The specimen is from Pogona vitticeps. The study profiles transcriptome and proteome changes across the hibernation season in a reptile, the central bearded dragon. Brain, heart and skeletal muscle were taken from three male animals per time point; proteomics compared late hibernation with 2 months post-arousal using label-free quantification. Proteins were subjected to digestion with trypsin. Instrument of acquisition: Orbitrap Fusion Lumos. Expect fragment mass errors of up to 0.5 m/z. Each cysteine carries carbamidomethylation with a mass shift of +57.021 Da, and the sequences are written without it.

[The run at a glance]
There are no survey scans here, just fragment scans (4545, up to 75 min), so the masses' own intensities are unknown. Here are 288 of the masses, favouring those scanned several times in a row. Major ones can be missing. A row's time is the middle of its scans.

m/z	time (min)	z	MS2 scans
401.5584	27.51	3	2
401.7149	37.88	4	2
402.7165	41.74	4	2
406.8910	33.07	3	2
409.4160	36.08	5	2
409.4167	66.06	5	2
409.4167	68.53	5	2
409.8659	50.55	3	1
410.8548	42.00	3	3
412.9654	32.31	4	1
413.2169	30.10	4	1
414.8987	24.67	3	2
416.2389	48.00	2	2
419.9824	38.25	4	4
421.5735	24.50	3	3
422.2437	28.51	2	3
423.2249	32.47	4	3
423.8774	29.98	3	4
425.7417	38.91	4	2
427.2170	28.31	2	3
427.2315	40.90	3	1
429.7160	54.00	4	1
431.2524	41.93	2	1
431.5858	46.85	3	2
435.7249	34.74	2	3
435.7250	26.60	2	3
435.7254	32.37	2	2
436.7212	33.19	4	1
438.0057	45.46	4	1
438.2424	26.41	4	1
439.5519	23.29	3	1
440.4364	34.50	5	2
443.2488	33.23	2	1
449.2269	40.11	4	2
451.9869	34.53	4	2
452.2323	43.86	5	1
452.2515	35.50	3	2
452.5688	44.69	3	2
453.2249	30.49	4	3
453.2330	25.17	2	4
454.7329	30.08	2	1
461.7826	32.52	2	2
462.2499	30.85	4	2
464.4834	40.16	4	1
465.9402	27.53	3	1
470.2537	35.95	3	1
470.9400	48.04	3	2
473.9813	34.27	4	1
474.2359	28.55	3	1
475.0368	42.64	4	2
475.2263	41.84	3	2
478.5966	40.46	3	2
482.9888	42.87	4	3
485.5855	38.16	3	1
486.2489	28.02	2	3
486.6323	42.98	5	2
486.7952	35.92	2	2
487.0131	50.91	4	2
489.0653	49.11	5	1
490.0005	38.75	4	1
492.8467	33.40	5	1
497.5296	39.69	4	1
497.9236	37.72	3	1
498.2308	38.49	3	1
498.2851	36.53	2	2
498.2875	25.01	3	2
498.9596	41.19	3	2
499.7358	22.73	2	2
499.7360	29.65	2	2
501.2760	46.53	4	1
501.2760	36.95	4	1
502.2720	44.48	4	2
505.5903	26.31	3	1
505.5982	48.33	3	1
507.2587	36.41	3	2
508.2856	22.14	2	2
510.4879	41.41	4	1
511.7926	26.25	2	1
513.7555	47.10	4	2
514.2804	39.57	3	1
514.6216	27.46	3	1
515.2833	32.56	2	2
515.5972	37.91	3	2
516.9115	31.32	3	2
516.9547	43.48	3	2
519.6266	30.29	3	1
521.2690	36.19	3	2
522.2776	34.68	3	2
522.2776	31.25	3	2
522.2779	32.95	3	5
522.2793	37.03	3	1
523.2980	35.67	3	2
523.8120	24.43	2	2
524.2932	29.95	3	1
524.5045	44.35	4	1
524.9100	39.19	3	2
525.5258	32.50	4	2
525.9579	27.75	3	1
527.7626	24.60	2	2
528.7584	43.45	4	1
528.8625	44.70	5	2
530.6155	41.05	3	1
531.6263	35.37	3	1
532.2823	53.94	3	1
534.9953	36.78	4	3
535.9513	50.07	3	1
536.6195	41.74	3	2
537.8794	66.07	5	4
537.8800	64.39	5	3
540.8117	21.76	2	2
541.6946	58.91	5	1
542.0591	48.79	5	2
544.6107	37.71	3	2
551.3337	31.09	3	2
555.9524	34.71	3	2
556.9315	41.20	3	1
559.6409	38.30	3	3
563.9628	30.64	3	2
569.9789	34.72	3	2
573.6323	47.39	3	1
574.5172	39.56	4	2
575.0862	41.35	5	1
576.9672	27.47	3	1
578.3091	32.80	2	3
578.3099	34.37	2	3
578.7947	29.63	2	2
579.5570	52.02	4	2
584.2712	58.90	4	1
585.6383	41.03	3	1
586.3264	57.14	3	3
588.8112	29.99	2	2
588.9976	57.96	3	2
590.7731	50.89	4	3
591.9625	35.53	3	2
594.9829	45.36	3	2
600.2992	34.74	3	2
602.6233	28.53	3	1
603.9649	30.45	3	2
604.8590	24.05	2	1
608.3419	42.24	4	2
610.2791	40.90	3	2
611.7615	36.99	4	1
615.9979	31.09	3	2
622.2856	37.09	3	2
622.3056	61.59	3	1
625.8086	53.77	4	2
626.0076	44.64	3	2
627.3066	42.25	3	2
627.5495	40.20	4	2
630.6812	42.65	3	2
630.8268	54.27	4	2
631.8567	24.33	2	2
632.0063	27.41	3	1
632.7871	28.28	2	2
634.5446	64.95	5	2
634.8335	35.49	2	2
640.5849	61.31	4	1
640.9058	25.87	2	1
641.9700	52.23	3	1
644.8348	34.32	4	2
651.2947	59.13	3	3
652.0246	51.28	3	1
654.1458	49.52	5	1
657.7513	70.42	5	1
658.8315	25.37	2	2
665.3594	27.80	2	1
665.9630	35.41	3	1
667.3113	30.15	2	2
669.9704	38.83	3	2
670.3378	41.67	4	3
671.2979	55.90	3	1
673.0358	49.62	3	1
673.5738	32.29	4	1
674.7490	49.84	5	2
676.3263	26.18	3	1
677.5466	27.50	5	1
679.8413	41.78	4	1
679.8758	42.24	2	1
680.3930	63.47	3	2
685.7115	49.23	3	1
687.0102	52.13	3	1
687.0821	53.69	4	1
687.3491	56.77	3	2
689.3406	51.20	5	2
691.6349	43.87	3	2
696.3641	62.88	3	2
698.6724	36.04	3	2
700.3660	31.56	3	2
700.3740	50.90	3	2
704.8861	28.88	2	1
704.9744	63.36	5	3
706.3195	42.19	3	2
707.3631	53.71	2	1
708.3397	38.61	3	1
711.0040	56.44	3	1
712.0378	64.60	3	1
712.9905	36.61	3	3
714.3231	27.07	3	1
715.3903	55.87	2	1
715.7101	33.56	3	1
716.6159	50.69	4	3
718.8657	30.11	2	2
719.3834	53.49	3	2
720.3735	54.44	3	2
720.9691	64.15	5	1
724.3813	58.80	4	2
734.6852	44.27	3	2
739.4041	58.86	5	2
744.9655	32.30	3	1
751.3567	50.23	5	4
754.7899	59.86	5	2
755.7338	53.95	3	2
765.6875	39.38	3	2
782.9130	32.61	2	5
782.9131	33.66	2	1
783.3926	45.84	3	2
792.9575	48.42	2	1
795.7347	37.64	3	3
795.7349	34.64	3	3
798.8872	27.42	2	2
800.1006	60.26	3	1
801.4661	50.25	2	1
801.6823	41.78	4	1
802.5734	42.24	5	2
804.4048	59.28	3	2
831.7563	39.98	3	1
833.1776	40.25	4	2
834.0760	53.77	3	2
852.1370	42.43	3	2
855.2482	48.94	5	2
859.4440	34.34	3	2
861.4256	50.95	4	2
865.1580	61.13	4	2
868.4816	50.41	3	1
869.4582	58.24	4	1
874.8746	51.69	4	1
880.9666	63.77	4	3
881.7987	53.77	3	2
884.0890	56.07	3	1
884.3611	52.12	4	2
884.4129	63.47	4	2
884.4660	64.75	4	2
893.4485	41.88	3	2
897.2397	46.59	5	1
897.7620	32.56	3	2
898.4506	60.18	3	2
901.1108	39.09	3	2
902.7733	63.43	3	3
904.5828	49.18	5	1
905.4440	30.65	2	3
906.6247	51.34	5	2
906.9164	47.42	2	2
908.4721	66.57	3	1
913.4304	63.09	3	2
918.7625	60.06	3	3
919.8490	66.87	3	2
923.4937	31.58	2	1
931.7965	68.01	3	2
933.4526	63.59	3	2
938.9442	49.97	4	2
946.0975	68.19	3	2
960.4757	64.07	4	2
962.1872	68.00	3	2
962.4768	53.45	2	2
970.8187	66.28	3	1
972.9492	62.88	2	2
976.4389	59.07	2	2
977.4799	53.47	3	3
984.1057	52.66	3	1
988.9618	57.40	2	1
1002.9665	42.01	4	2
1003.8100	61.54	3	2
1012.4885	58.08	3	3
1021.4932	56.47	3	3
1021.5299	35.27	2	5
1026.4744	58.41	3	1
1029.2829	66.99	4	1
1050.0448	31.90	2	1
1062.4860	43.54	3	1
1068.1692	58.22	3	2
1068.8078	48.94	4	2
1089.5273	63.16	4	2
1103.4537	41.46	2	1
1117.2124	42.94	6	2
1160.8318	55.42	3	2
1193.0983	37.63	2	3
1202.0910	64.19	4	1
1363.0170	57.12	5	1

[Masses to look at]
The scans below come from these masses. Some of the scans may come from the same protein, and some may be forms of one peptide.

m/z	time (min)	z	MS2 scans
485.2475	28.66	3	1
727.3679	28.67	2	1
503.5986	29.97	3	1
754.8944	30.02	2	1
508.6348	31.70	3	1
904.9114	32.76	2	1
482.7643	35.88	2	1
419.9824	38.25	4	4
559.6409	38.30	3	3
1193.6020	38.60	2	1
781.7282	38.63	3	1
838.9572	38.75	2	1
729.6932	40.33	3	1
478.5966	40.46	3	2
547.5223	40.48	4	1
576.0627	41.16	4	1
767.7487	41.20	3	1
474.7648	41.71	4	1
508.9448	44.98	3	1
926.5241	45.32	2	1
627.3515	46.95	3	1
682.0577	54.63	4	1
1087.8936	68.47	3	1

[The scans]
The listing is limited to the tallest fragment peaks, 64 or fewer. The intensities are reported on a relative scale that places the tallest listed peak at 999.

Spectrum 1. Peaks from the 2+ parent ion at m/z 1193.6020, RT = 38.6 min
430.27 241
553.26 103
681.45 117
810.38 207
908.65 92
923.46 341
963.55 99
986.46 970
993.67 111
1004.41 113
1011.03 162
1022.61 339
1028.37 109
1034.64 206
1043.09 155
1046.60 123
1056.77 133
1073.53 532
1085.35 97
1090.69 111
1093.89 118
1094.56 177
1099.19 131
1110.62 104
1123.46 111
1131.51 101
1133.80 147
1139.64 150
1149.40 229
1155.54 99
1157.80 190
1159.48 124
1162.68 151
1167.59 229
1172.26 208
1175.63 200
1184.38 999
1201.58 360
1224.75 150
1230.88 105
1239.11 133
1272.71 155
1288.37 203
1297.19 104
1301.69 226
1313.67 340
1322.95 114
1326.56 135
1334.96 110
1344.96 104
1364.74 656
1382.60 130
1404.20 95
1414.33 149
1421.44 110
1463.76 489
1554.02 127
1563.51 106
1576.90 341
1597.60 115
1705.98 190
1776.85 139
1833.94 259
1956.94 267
Putative IDs:
* AKTDHGAEIVYKSPTVSGDASPR (0.99)
From: Microtubule-associated protein (LOC110082048, A0ABM5GRP7)
Assignments:
1184.38  precursor-H2O²⁺
986.46  y(10)
1364.74  y(13)
1073.53  y(11)
1463.76  y(14)
1201.58  y(12)
1576.90  y(15)
923.46  b(9)
1313.67  b(12)
1022.61  b(10)
1956.94  b(19)
1833.94  y(18)
430.27  y(4)
1167.59  b(11)-H2O
810.38  b(8)
1034.64  y(20)-H2O²⁺
1705.98  y(16)
1776.85  y(17)
681.45  b(7)
553.26  b(5)
908.65  y(18)-H2O²⁺

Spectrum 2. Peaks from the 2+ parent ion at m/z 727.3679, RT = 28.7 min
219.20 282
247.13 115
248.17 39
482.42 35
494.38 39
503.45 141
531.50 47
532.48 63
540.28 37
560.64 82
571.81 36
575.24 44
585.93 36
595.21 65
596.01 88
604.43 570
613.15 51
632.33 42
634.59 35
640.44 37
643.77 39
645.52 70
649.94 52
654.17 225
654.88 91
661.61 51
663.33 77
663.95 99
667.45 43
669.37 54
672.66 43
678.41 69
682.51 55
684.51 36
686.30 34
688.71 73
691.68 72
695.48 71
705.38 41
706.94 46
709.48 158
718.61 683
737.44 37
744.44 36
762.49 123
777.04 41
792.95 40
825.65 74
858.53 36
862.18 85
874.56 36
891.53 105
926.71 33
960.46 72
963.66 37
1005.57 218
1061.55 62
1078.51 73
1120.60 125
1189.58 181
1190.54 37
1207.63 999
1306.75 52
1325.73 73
Putative IDs:
* FVSDNETERKTK (0.99)
From: M-AAA protease-interacting protein 1, mitochondrial (MAIP1, A0A6J0TRR2)
Assignments:
1207.63  y(10)
718.61  precursor-H2O²⁺
604.43  y(10)²⁺
219.20  a(2)
654.17  y(11)²⁺ or b(11)²⁺
1005.57  y(8)
1189.58  b(10)-NH3 or y(10)-H2O
503.45  y(8)²⁺
1120.60  y(9)
762.49  y(6)
247.13  b(2)
891.53  y(7)
560.64  y(9)²⁺
1078.51  b(9)
532.48  y(4)
1061.55  b(9)-NH3
1306.75  y(11)
248.17  y(2)
744.44  y(6)-H2O
874.56  y(7)-NH3

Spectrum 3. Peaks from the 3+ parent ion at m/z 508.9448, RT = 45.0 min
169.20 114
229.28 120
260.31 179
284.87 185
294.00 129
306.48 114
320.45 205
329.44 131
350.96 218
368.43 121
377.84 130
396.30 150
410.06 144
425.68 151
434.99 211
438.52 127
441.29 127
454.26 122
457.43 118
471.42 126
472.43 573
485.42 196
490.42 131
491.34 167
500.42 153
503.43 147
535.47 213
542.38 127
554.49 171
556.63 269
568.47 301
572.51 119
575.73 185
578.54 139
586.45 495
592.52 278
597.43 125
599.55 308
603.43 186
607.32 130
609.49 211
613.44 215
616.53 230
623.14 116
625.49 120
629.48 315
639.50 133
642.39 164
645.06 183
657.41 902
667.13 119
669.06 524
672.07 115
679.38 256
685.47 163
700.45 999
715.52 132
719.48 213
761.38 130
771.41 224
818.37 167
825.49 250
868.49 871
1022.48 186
Putative IDs:
* SRLQTAPAPMPDLK (0.99)
From: Microtubule-associated protein (LOC110082048, A0ABM5GRP7)
Assignments:
700.45  y(6)
657.41  b(6)
868.49  y(8)
472.43  y(4)
586.45  b(5)
629.48  a(6)
568.47  b(5)-H2O
825.49  b(8)
771.41  y(7)
350.96  y(6)²⁺
719.48  y(13)²⁺
434.99  y(8)²⁺
485.42  b(4)
603.43  y(5)
260.31  y(2)

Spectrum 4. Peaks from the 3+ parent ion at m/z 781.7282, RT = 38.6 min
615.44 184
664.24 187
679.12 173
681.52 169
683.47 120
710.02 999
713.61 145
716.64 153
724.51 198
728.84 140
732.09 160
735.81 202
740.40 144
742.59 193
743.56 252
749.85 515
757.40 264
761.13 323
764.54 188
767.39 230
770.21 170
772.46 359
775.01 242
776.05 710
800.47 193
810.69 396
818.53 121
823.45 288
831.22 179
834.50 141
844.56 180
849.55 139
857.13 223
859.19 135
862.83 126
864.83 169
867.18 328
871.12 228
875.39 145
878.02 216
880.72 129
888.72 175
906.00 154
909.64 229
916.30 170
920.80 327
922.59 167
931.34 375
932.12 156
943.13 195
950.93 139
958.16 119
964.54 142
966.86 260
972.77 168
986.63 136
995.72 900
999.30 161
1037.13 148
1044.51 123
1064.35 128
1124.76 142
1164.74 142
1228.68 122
Putative IDs:
* TDHGAEIVYKSPTVSGDASPRR (0.99)
From: Microtubule-associated protein (LOC110082048, A0ABM5GRP7)
Assignments:
710.02  y(20)³⁺
995.72  y(19)²⁺
776.05  precursor-H2O³⁺
749.85  b(14)²⁺
810.69  y(15)²⁺
931.34  y(17)²⁺
867.18  y(16)²⁺
761.13  y(14)²⁺
823.45  b(8)
615.44  y(12)²⁺
1064.35  y(20)²⁺

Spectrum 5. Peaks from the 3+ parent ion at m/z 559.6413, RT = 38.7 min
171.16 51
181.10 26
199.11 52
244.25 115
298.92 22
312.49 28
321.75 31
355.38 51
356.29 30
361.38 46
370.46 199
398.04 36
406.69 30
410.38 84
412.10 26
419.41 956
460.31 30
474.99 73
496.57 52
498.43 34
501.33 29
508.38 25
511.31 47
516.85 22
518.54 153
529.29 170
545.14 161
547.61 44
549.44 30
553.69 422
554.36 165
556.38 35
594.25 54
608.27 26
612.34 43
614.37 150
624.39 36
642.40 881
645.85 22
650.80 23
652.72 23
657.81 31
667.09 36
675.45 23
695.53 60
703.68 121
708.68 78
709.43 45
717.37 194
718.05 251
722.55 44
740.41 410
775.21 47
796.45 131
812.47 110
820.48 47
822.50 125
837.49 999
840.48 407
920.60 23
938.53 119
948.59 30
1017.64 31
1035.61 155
Putative IDs:
* SRTPSLPTPPNREPK (0.99)
From: Microtubule-associated protein (LOC110082048, A0ABM5GRP7)
Assignments:
837.49  y(7)
419.41  y(7)²⁺
642.40  b(6)
553.69  precursor-H2O³⁺
740.41  y(6)
840.48  b(8)
370.46  b(7)²⁺
717.37  y(13)²⁺ or b(13)²⁺
529.29  y(4) or b(5)
1035.61  y(9)
518.54  y(9)²⁺
614.37  a(6)
822.50  b(8)-H2O
938.53  y(8)
244.25  y(2) or b(2)
812.47  a(8)
410.38  y(7)-H2O²⁺
820.48  y(7)-NH3
624.39  b(6)-H2O
667.09  y(12)²⁺
321.75  b(6)²⁺
501.33  a(5)

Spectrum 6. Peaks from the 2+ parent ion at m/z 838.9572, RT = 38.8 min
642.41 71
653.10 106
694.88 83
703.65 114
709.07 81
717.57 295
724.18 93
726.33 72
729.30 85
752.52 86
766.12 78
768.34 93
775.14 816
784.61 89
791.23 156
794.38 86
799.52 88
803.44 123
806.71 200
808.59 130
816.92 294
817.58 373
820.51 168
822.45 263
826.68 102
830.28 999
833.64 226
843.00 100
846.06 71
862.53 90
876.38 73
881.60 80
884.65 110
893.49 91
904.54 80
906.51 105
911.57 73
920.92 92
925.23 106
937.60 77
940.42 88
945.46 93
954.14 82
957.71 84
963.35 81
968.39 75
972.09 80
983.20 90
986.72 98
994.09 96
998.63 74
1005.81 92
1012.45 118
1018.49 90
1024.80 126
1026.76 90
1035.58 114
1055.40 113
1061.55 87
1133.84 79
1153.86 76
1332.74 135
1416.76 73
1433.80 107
Putative IDs:
* SRTPSLPTPPNREPK (0.90)
From: Microtubule-associated protein (LOC110082048, A0ABM5GRP7)
Assignments:
830.28  precursor-H2O²⁺
717.57  y(13)²⁺ or b(13)²⁺
822.45  b(8)-H2O
1332.74  y(12)
1035.58  y(9)
1433.80  y(13) or b(13)
766.12  b(14)²⁺
937.60  b(9)
642.41  b(6)

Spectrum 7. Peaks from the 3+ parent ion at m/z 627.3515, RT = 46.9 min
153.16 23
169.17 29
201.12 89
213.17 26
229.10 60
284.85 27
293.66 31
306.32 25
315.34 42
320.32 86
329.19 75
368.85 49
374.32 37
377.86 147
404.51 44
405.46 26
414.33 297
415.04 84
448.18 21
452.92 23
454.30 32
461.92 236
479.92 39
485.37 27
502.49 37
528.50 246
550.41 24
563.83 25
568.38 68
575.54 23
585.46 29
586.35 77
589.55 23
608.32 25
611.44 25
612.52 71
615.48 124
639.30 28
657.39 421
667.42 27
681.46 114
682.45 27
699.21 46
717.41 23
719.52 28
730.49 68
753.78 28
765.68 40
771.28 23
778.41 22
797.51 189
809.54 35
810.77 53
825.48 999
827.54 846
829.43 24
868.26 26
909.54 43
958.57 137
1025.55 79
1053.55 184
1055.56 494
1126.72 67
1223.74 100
Against scan 3, the neutral mass is about 355.22 Da heavier. Recurring here: that scan's b(5), b(6) and b(8). Moved by the same mass, divided by the ion's charge: that scan's y(2) to 615.48 (y(5) here), y(4) to 827.54 (y(7) here), y(5) to 958.57 (y(8) here), y(6) to 1055.56 (y(9) here), y(6)²⁺ to 528.50 (y(9)²⁺ here).
Putative IDs:
* SRLQTAPAPMPDLKNIK (0.99)
From: Microtubule-associated protein (LOC110082048, A0ABM5GRP7)
Assignments:
825.48  b(8)
827.54  y(7)
1055.56  y(9)
657.39  b(6)
414.33  y(7)²⁺
528.50  y(9)²⁺
461.92  b(9)²⁺
797.51  a(8)
1053.55  b(10)
377.86  b(7)²⁺
958.57  y(8)
615.48  y(5)
1223.74  y(11)
320.32  y(8)³⁺ or b(6)-H2O²⁺
586.35  b(5)
612.52  y(11)²⁺
568.38  b(5)-H2O
730.49  y(6)
1126.72  y(10)
479.92  y(8)²⁺
374.32  y(3)
502.49  y(4)
809.54  y(7)-H2O
293.66  b(5)²⁺
563.83  y(10)²⁺

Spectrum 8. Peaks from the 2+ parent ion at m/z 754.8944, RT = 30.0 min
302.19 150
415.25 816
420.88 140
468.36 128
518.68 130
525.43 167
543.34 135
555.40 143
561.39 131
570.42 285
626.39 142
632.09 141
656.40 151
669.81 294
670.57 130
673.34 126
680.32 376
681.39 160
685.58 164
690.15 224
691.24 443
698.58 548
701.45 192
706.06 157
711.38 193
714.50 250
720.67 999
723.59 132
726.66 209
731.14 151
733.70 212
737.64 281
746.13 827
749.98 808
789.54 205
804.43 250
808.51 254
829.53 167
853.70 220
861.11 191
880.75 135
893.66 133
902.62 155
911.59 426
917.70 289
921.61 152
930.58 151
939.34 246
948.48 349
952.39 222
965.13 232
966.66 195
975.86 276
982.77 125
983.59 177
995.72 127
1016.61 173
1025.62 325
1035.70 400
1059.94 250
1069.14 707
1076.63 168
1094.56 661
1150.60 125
Putative IDs:
* IGSTDNLKHQPGGGK (0.99)
From: Microtubule-associated protein (LOC110082048, A0ABM5GRP7)
Assignments:
746.13  precursor-H2O²⁺
415.25  y(5)
1094.56  b(10)
698.58  y(14)²⁺
1035.70  y(10)
680.32  y(7)
948.48  b(9)-H2O
669.81  y(13)²⁺
808.51  y(8)
966.66  b(9)
701.45  b(7)
1076.63  b(10)-H2O
829.53  b(8)
681.39  y(7) M+1
921.61  y(9)
626.39  y(12)²⁺
543.34  y(6)
1150.60  y(11)

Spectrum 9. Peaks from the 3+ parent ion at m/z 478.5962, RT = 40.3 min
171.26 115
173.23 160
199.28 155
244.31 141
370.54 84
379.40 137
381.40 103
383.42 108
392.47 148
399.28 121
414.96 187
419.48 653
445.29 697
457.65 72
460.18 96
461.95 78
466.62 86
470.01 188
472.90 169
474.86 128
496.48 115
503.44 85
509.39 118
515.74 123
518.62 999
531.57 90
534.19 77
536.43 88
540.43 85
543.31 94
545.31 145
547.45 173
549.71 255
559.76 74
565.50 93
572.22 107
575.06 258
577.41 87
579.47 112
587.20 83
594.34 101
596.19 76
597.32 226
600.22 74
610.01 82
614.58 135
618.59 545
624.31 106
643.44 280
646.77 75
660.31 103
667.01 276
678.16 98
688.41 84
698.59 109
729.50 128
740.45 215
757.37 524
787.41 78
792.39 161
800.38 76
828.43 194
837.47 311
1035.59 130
Compared with scan 5, the neutral mass is about 243.14 Da lighter. The peaks in common include scan 5's y(6), y(7), y(7)²⁺, y(9), y(9)²⁺ and y(12)²⁺. Moved by the same mass: that scan's b(6) to 399.28 (b(4) here), b(8) to 597.32 (b(6) here).
Putative IDs:
* TPSLPTPPNREPK (0.99)
From: Microtubule-associated protein (LOC110082048, A0ABM5GRP7)
Assignments:
518.62  y(9)²⁺
445.29  y(12)³⁺
419.48  y(7)²⁺
618.59  y(11)²⁺
837.47  y(7)
643.44  y(5)
667.01  y(12)²⁺
575.06  y(10)²⁺
597.32  b(6)
740.45  y(6)
470.01  y(8)²⁺
472.90  precursor-H2O³⁺
199.28  b(2)
244.31  y(2)
1035.59  y(9)
399.28  b(4)
171.26  a(2)
496.48  b(5)
531.57  b(10)²⁺
596.19  b(11)²⁺

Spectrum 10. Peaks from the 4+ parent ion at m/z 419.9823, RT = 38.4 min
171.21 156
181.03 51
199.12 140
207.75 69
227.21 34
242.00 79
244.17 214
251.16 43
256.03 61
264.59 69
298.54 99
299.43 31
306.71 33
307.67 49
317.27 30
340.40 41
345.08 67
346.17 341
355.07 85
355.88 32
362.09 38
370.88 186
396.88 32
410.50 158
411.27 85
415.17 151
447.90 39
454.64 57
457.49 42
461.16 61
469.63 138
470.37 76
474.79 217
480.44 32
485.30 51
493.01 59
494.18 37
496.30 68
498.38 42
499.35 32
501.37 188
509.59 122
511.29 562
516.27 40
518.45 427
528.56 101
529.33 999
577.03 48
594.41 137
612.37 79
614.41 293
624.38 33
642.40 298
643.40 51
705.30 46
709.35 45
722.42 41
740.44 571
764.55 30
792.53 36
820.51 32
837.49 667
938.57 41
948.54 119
The same neutral mass as scan 5, at another charge and at about the same time. Recurring here: that scan's b(6), y(6), y(7), y(8) and y(9)²⁺.
Putative IDs:
* SRTPSLPTPPNREPK (0.99)
From: Microtubule-associated protein (LOC110082048, A0ABM5GRP7)
Assignments:
529.33  y(4) or b(5)
837.49  y(7)
740.44  y(6)
518.45  y(9)²⁺
346.17  y(9)³⁺
642.40  b(6)
614.41  a(6)
244.17  y(2) or b(2)
501.37  a(5)
410.50  y(7)-H2O²⁺
469.63  b(9)²⁺ or y(8)²⁺
938.57  y(8)
624.38  b(6)-H2O
317.27  a(3)

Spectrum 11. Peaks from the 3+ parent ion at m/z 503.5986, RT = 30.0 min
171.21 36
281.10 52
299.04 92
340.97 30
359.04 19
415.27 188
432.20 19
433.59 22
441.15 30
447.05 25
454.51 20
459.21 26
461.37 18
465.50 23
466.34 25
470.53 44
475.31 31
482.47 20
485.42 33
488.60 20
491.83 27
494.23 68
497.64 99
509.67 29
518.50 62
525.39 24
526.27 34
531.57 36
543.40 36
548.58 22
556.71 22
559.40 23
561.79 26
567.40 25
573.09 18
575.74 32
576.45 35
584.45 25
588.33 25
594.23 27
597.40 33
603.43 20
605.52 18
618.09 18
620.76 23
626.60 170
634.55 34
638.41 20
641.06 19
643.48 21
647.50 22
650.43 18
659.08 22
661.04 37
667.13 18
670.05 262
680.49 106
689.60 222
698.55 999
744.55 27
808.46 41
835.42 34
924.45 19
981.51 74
The same neutral mass as scan 8, in a different charge state and at about the same time. Recurring here: that scan's y(5), y(6), y(7), y(8), y(12)²⁺, y(13)²⁺ and y(14)²⁺.
Putative IDs:
* IGSTDNLKHQPGGGK (0.99)
From: Microtubule-associated protein (LOC110082048, A0ABM5GRP7)
Assignments:
698.55  y(14)²⁺
670.05  y(13)²⁺
689.60  y(14)-H2O²⁺
415.27  y(5)
626.60  y(12)²⁺
680.49  y(7)
497.64  precursor-H2O³⁺
518.50  y(10)²⁺
808.46  y(8)
543.40  y(6)
171.21  b(2)
588.33  b(6)
525.39  y(6)-H2O

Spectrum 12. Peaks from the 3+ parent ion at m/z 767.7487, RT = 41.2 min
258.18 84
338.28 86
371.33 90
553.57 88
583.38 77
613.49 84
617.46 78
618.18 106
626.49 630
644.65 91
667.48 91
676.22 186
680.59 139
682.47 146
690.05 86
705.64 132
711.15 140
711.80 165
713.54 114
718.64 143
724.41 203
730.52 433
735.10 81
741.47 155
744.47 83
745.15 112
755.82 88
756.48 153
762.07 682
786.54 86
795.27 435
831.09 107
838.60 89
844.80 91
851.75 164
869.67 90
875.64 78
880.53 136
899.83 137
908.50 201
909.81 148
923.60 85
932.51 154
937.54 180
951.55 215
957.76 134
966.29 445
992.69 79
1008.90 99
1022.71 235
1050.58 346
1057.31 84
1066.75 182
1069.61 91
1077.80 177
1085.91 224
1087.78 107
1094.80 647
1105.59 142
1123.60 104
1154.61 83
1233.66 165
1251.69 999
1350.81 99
Putative IDs:
* IGSLDNITHVPGGGNKKIESHK (0.99)
From: Microtubule-associated protein (LOC110082048, A0ABM5GRP7)
Assignments:
1251.69  y(12)
762.07  precursor-H2O³⁺
1094.80  y(21)²⁺
626.49  y(12)²⁺
966.29  b(19)²⁺ or y(18)²⁺
795.27  y(15)²⁺
730.52  y(21)³⁺
1050.58  b(10)
951.55  b(9)
908.50  y(17)²⁺
676.22  y(13)²⁺ or y(19)-H2O³⁺
851.75  y(16)²⁺
741.47  y(6)
713.54  b(7)
1350.81  y(13)
644.65  y(18)³⁺ or b(19)³⁺
371.33  y(3) or b(4)
869.67  y(7)
613.49  y(5)
258.18  b(3)
1154.61  y(11)
744.47  y(14)²⁺
617.46  y(12)-H2O²⁺
583.38  b(6)-NH3

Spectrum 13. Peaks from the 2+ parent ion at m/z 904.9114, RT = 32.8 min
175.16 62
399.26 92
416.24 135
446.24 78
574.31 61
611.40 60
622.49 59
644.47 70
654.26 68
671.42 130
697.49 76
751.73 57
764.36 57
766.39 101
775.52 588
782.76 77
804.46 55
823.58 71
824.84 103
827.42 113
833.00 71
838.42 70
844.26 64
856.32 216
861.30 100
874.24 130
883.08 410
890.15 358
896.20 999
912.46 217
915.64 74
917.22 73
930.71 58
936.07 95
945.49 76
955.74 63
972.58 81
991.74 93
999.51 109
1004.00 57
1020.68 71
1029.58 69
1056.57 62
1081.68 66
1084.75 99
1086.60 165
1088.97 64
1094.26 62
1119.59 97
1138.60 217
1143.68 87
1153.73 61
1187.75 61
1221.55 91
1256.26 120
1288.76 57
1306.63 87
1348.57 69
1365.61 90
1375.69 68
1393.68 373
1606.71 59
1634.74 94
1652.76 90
Putative IDs:
* SGDRSGYSSPGSPGTPGSR (0.99)
From: Microtubule-associated protein (LOC110082048, A0ABM5GRP7)
Assignments:
896.20  precursor-H2O²⁺
775.52  y(16)²⁺
1393.68  y(15)
1138.60  b(12)
912.46  y(10)
1086.60  y(12)
416.24  b(4) or y(4)
671.42  y(7)
999.51  y(11)
766.39  y(16)-H2O²⁺
861.30  y(18)²⁺
1634.74  b(18)
399.26  y(4)-NH3 or b(4)-NH3
1365.61  a(15)
1306.63  y(14)
833.00  y(17)²⁺
175.16  y(1)
574.31  y(6)
1606.71  a(18)
1288.76  y(14)-H2O

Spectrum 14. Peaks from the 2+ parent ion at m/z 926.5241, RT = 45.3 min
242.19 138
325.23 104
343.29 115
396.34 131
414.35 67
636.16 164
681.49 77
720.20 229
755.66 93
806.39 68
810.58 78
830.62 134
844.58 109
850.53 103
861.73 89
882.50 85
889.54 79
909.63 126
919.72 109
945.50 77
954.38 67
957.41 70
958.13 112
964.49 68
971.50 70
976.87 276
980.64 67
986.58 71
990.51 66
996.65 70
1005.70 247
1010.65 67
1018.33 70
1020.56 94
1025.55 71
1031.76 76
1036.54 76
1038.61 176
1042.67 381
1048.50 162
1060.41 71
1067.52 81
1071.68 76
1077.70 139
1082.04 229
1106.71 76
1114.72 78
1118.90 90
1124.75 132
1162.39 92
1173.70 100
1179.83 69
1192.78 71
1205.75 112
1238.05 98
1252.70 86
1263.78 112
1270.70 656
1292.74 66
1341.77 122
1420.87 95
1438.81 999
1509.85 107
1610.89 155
Putative IDs:
* LQTAPAPMPDLKNIKSK (0.99)
From: Microtubule-associated protein (LOC110082048, A0ABM5GRP7)
Assignments:
1438.81  y(13)
1270.70  y(11)
1042.67  y(9)
720.20  y(13)²⁺
636.16  y(11)²⁺
1610.89  y(15)
242.19  b(2)
830.62  y(7)
396.34  b(4)-H2O
1341.77  y(12)
343.29  b(3)
1263.78  b(12)
1509.85  y(14)
325.23  b(3)-H2O
1173.70  y(10)
1420.87  y(13)-H2O
755.66  y(14)²⁺
1252.70  y(11)-H2O
889.54  b(9)-H2O
810.58  b(8)
945.50  y(8)
1025.55  y(9)-NH3
414.35  b(4)

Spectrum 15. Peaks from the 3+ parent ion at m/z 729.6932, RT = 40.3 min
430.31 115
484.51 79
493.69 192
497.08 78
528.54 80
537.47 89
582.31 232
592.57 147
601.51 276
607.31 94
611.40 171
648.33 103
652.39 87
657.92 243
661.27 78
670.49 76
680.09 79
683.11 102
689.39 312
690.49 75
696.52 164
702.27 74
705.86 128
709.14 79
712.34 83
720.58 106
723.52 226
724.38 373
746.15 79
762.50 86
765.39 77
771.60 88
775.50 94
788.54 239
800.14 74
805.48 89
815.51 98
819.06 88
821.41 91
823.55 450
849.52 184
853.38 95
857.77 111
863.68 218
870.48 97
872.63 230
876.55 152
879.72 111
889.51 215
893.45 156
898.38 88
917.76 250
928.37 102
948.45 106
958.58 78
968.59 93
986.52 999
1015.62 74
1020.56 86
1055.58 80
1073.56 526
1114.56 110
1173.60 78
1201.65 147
Relative to scan 4, this peptide measures about 156.11 Da lighter. Shared peaks include that scan's b(8). Moved by the same mass, divided by the ion's charge: scan 4's y(12)²⁺ to 537.47 (y(11)²⁺ here), y(14)²⁺ to 683.11 (y(13)²⁺ here), y(19)²⁺ to 917.76 (y(18)²⁺ here).
Putative IDs:
* TDHGAEIVYKSPTVSGDASPR (0.99)
From: Microtubule-associated protein (LOC110082048, A0ABM5GRP7)
Assignments:
986.52  y(10) or b(9)
1073.56  y(11)
823.55  b(8)
724.38  b(7)
689.39  y(7)
601.51  y(12)²⁺ or b(11)²⁺
917.76  y(18)²⁺
788.54  y(8)
889.51  y(9)
611.40  b(6)
592.57  b(11)-H2O²⁺ or y(12)-H2O²⁺
1201.65  y(12) or b(11)
430.31  y(4)
879.72  b(17)²⁺
1114.56  b(10)
683.11  y(13)²⁺
870.48  b(17)-H2O²⁺
537.47  y(11)²⁺
805.48  b(8)-H2O
1055.58  y(11)-H2O
690.49  y(7) M+1

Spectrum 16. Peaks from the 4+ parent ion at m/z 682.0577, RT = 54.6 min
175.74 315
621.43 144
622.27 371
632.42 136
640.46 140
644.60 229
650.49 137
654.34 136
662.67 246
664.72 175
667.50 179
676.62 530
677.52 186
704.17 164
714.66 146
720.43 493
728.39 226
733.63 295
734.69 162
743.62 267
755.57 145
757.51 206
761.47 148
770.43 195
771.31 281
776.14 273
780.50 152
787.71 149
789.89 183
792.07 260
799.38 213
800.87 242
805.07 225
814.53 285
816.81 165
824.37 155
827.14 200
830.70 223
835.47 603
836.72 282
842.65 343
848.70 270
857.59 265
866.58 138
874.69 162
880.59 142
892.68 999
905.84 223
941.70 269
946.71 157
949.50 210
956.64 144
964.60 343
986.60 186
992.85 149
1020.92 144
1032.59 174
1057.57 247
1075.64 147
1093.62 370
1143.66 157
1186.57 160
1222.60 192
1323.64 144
Putative IDs:
* SLLSHEFQDETDTEEETLYSSKH (0.99)
From: Carboxypeptidase D (CPD, A0ABM5ENL8)
Assignments:
892.68  y(15)²⁺
835.47  y(7)
1093.62  y(9)
842.65  y(21)³⁺
964.60  y(8)
814.53  b(7)
743.62  b(13)-H2O²⁺
1057.57  b(9)
662.67  y(11)²⁺
644.60  b(11)²⁺
805.07  y(20)³⁺
770.43  y(13)²⁺
1222.60  y(10)
667.50  b(6)
816.81  b(14)²⁺
1186.57  b(10)
761.47  y(13)-H2O²⁺
1075.64  y(9)-H2O
621.43  y(5)
956.64  y(16)²⁺
1323.64  y(11)

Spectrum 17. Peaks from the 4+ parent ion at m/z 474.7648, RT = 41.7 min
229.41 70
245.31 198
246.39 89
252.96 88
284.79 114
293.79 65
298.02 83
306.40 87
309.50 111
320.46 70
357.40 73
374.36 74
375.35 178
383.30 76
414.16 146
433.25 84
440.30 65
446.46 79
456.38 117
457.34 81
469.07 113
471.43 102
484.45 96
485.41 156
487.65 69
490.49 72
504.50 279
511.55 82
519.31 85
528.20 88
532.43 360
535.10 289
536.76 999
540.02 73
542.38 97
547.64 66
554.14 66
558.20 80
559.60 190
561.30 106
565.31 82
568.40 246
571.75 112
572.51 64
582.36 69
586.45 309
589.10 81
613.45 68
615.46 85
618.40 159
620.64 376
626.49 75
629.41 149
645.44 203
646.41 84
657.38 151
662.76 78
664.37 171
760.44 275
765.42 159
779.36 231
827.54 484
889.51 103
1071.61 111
Against scan 7, this peptide measures about 16.00 Da heavier. Shared peaks include scan 7's b(5), b(5)²⁺, b(6), y(3), y(5) and y(7). Shifted by that mass, divided by the ion's charge: that scan's y(9) to 1071.61, y(9)²⁺ to 536.76, y(10)²⁺ to 571.75, y(11)²⁺ to 620.64.
Putative IDs:
* SRLQTAPAPM(+15.99)PDLKNIK (0.99)
From: Microtubule-associated protein (LOC110082048, A0ABM5GRP7)
Assignments:
536.76  y(9)²⁺
827.54  y(7)
620.64  y(11)²⁺
586.45  b(5)
568.40  b(5)-H2O
485.41  b(4) or y(4)-NH3
657.38  b(6)
629.41  a(6)
414.16  y(11)³⁺ or y(7)²⁺
571.75  y(10)²⁺
1071.61  y(9)
471.43  y(13)³⁺
484.45  y(4)-H2O
615.46  y(5)
374.36  y(3)
293.79  b(5)²⁺

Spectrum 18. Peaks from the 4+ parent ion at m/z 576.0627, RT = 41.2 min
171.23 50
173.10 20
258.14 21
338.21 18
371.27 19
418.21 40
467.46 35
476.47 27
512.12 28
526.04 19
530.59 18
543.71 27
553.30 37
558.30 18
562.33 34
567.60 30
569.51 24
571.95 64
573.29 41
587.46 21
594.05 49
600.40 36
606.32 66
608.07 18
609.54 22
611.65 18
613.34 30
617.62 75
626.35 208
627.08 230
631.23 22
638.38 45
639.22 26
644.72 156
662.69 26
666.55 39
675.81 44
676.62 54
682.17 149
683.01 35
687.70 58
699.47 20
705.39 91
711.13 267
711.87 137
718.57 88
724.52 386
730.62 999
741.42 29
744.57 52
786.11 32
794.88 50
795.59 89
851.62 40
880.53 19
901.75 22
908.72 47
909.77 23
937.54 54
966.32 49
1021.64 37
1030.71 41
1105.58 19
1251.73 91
The same neutral mass as scan 12, in a different charge state and at about the same time. The peaks in common include that scan's b(3), y(5), y(6), y(12), y(12)²⁺, y(14)²⁺, y(15)²⁺ and y(17)²⁺.
Putative IDs:
* IGSLDNITHVPGGGNKKIESHK (0.99)
From: Microtubule-associated protein (LOC110082048, A0ABM5GRP7)
Assignments:
711.13  y(20)³⁺
626.35  y(12)²⁺
644.72  y(18)³⁺ or b(19)³⁺
682.17  y(19)³⁺
705.39  y(20)-H2O³⁺ or y(20)-NH3³⁺
1251.73  y(12)
744.57  y(14)²⁺
171.23  b(2)
794.88  y(15)²⁺
908.72  y(17)²⁺
675.81  y(13)²⁺
600.40  b(6)
613.34  y(5)
741.42  y(6)
476.47  b(9)²⁺
901.75  b(18)²⁺
631.23  b(13)²⁺
258.14  b(3)

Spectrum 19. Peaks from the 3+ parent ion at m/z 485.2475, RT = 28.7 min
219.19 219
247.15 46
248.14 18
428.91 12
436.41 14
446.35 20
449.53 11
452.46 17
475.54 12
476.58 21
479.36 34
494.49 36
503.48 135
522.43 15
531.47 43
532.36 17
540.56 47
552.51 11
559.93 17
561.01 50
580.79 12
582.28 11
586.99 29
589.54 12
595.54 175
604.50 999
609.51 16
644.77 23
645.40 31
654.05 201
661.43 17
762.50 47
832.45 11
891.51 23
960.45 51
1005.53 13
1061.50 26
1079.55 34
The same neutral mass as scan 2, at another charge and at about the same time. The peaks in common include scan 2's b(2), y(6), y(7), y(8), y(8)²⁺, y(9)²⁺ and y(10)²⁺.
Putative IDs:
* FVSDNETERKTK (0.99)
From: M-AAA protease-interacting protein 1, mitochondrial (MAIP1, A0A6J0TRR2)
Assignments:
604.50  y(10)²⁺
219.19  a(2)
654.05  y(11)²⁺
595.54  y(10)-H2O²⁺ or b(10)-NH3²⁺
503.48  y(8)²⁺
561.01  y(9)²⁺
762.50  y(6)
247.15  b(2)
494.49  y(8)-H2O²⁺
479.36  precursor-H2O³⁺
1061.50  b(9)-NH3
891.51  y(7)
1005.53  y(8)

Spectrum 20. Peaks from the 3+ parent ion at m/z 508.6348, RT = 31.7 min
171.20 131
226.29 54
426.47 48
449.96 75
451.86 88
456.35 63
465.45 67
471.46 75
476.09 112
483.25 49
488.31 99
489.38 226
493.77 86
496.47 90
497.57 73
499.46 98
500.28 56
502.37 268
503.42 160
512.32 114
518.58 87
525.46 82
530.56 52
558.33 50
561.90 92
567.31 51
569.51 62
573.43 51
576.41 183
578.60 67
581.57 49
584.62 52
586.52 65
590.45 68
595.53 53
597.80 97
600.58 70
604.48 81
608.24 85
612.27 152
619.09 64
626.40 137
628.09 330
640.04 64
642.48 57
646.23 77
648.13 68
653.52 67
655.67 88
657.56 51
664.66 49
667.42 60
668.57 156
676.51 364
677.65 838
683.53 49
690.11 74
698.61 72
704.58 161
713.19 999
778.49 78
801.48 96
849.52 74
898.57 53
Putative IDs:
* VAVVRTPPKSPSSAK (0.99)
From: Microtubule-associated protein (LOC110082048, A0ABM5GRP7)
Assignments:
713.19  y(14)²⁺
677.65  y(13)²⁺
628.09  y(12)²⁺
489.38  y(5)
576.41  y(6)
704.58  y(7)
668.57  y(13)-H2O²⁺
626.40  b(6)
171.20  b(2)
476.09  y(14)³⁺
801.48  y(8)
518.58  b(10)²⁺
525.46  b(5)
449.96  y(9)²⁺
578.60  y(11)²⁺
898.57  y(9)

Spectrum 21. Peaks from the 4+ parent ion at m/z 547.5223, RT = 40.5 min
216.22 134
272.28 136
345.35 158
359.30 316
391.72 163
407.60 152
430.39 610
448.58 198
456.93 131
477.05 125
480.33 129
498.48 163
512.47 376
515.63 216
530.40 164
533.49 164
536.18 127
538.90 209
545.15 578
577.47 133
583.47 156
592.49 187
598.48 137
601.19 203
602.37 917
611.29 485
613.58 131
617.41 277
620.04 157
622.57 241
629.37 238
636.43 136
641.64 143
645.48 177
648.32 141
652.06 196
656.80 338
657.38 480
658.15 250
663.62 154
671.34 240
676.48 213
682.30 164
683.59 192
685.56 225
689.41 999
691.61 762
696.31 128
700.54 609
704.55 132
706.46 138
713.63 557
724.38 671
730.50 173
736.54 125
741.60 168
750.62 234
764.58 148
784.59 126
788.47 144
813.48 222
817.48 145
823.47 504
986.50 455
The same neutral mass as scan 15, at another charge and at about the same time. The peaks in common include scan 15's b(6), b(7), b(8), y(4), y(7) and y(8).
Putative IDs:
* TDHGAEIVYKSPTVSGDASPR (0.99)
From: Microtubule-associated protein (LOC110082048, A0ABM5GRP7)
Assignments:
689.41  y(7)
602.37  y(6)
691.61  b(13)-H2O²⁺
724.38  b(7)
430.39  y(4)
700.54  b(13)²⁺
545.15  y(5)
823.47  b(8)
611.29  b(6)
986.50  b(9) or y(10)
359.30  y(3)
671.34  y(7)-H2O
592.49  b(11)-H2O²⁺ or y(12)-H2O²⁺
345.35  y(7)²⁺
788.47  y(8)
272.28  y(2)
784.59  b(15)-H2O²⁺

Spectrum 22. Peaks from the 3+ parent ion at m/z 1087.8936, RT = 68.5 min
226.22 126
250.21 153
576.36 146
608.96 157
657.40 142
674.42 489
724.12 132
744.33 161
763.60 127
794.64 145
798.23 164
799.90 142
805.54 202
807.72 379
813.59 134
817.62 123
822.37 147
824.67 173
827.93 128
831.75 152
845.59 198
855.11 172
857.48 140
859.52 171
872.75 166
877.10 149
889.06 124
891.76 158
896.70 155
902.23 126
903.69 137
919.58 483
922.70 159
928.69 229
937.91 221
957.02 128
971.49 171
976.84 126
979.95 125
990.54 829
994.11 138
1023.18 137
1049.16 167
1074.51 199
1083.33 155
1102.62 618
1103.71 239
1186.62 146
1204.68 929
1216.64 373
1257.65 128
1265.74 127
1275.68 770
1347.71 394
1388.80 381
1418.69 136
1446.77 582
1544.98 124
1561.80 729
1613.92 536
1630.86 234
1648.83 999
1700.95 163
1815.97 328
Putative IDs:
* RLSNVSSTGSINMVDSPQLATLADEVSASLAK (0.99)
From: Microtubule-associated protein (LOC110082048, A0ABM5GRP7)
Assignments:
1648.83  b(16)
1204.68  y(12)
990.54  y(10)
1275.68  y(13)
1561.80  b(15)
1102.62  b(11)
1446.77  b(14)
1613.92  y(16)
674.42  b(13)²⁺
919.58  y(9)
1347.71  b(13)
1388.80  y(14)
807.72  y(16)²⁺
1216.64  b(12)
1815.97  y(18)
1630.86  b(16)-H2O
928.69  b(18)-H2O²⁺
937.91  b(18)²⁺
845.59  b(8)
971.49  b(10)-H2O
1700.95  y(17)
744.33  b(7)
608.96  b(12)²⁺
576.36  y(6)
1186.62  y(12)-H2O
657.40  b(6)
994.11  b(19)²⁺
724.12  b(14)²⁺
1257.65  y(13)-H2O

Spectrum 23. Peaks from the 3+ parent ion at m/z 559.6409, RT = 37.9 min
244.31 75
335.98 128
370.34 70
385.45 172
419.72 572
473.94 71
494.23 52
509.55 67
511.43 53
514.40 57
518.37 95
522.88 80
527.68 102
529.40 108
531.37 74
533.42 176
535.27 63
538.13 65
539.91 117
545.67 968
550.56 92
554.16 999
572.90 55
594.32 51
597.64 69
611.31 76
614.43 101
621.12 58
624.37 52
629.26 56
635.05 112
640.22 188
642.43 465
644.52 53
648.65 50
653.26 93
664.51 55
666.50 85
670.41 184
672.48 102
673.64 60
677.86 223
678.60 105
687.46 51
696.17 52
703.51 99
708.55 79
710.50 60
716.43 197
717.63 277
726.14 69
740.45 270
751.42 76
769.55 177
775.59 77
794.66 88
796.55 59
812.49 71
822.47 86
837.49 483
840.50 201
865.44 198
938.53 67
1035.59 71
Same neutral mass as scan 10, in a different charge state. Shared peaks include that scan's b(6), y(6), y(7) and y(8).
Putative IDs:
* SRTPSLPTPPNREPK (0.99)
From: Microtubule-associated protein (LOC110082048, A0ABM5GRP7)
Assignments:
419.72  y(7)²⁺
837.49  y(7)
642.43  b(6)
717.63  y(13)²⁺ or b(13)²⁺
740.45  y(6)
840.50  b(8)
529.40  y(4)
614.43  a(6)
653.26  b(12)²⁺
822.47  b(8)-H2O
1035.59  y(9)
370.34  b(7)²⁺
938.53  y(8)
624.37  b(6)-H2O

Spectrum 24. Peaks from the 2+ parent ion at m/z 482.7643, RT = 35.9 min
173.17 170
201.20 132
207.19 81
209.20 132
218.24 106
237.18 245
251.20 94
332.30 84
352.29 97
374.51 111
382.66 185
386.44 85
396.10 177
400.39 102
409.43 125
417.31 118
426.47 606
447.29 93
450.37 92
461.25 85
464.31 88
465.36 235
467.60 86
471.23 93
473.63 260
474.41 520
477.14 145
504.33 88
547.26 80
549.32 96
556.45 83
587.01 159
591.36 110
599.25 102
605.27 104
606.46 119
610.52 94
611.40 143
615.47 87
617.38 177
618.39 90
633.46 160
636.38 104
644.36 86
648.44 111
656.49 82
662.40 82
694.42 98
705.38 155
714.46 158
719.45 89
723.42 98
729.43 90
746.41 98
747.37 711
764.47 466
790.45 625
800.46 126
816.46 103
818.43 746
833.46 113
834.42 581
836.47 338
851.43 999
Putative IDs:
* LSFRENAK (0.99)
From: Microtubule-associated protein (LOC110082048, A0ABM5GRP7)
Assignments:
851.43  y(7)
818.43  b(7)
747.37  b(6)
426.47  y(7)²⁺
834.42  y(7)-NH3
764.47  y(6)
617.38  y(5)
173.17  a(2)
633.46  b(5)
201.20  b(2)
800.46  b(7)-H2O
833.46  y(7)-H2O
218.24  y(2)
746.41  y(6)-H2O
618.39  y(5) M+1
729.43  b(6)-H2O
504.33  b(4)
461.25  y(4)
332.30  y(3)

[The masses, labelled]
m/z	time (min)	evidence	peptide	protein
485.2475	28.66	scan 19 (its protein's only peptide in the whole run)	FVSDNETERKTK	MAIP1 (rests on one peptide)
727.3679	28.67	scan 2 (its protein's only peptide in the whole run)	FVSDNETERKTK	MAIP1 (rests on one peptide)
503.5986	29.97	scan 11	IGSTDNLKHQPGGGK	Microtubule-associated protein (A0ABM5GRP7)
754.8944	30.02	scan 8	IGSTDNLKHQPGGGK	Microtubule-associated protein (A0ABM5GRP7)
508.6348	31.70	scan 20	VAVVRTPPKSPSSAK	Microtubule-associated protein (A0ABM5GRP7)
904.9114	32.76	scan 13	SGDRSGYSSPGSPGTPGSR	Microtubule-associated protein (A0ABM5GRP7)
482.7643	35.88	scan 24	LSFRENAK	Microtubule-associated protein (A0ABM5GRP7)
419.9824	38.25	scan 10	SRTPSLPTPPNREPK	Microtubule-associated protein (A0ABM5GRP7)
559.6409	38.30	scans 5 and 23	SRTPSLPTPPNREPK	Microtubule-associated protein (A0ABM5GRP7)
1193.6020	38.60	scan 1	AKTDHGAEIVYKSPTVSGDASPR	Microtubule-associated protein (A0ABM5GRP7)
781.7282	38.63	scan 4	TDHGAEIVYKSPTVSGDASPRR	Microtubule-associated protein (A0ABM5GRP7)
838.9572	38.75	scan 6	SRTPSLPTPPNREPK	Microtubule-associated protein (A0ABM5GRP7)
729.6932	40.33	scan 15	TDHGAEIVYKSPTVSGDASPR	Microtubule-associated protein (A0ABM5GRP7)
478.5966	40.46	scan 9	TPSLPTPPNREPK	Microtubule-associated protein (A0ABM5GRP7)
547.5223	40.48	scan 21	TDHGAEIVYKSPTVSGDASPR	Microtubule-associated protein (A0ABM5GRP7)
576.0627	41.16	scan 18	IGSLDNITHVPGGGNKKIESHK	Microtubule-associated protein (A0ABM5GRP7)
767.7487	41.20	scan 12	IGSLDNITHVPGGGNKKIESHK	Microtubule-associated protein (A0ABM5GRP7)
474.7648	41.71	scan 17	SRLQTAPAPM(+15.99)PDLKNIK	Microtubule-associated protein (A0ABM5GRP7)
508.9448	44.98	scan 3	SRLQTAPAPMPDLK	Microtubule-associated protein (A0ABM5GRP7)
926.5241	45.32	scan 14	LQTAPAPMPDLKNIKSK	Microtubule-associated protein (A0ABM5GRP7)
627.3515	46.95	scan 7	SRLQTAPAPMPDLKNIK	Microtubule-associated protein (A0ABM5GRP7)
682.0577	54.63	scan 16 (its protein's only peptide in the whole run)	SLLSHEFQDETDTEEETLYSSKH	CPD (rests on one peptide)
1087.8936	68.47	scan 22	RLSNVSSTGSINMVDSPQLATLADEVSASLAK	Microtubule-associated protein (A0ABM5GRP7)

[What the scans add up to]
- Scans 1, 3, 4, 5, 6, 7, 8, 9, 10, 11, 12, 13, 14, 15, 17, 18, 20, 21, 22, 23 and 24: 14 peptides of Microtubule-associated protein (LOC110082048, A0ABM5GRP7). These scans cover residues 383-416, 418-466 and 546-630 of its 633 residues.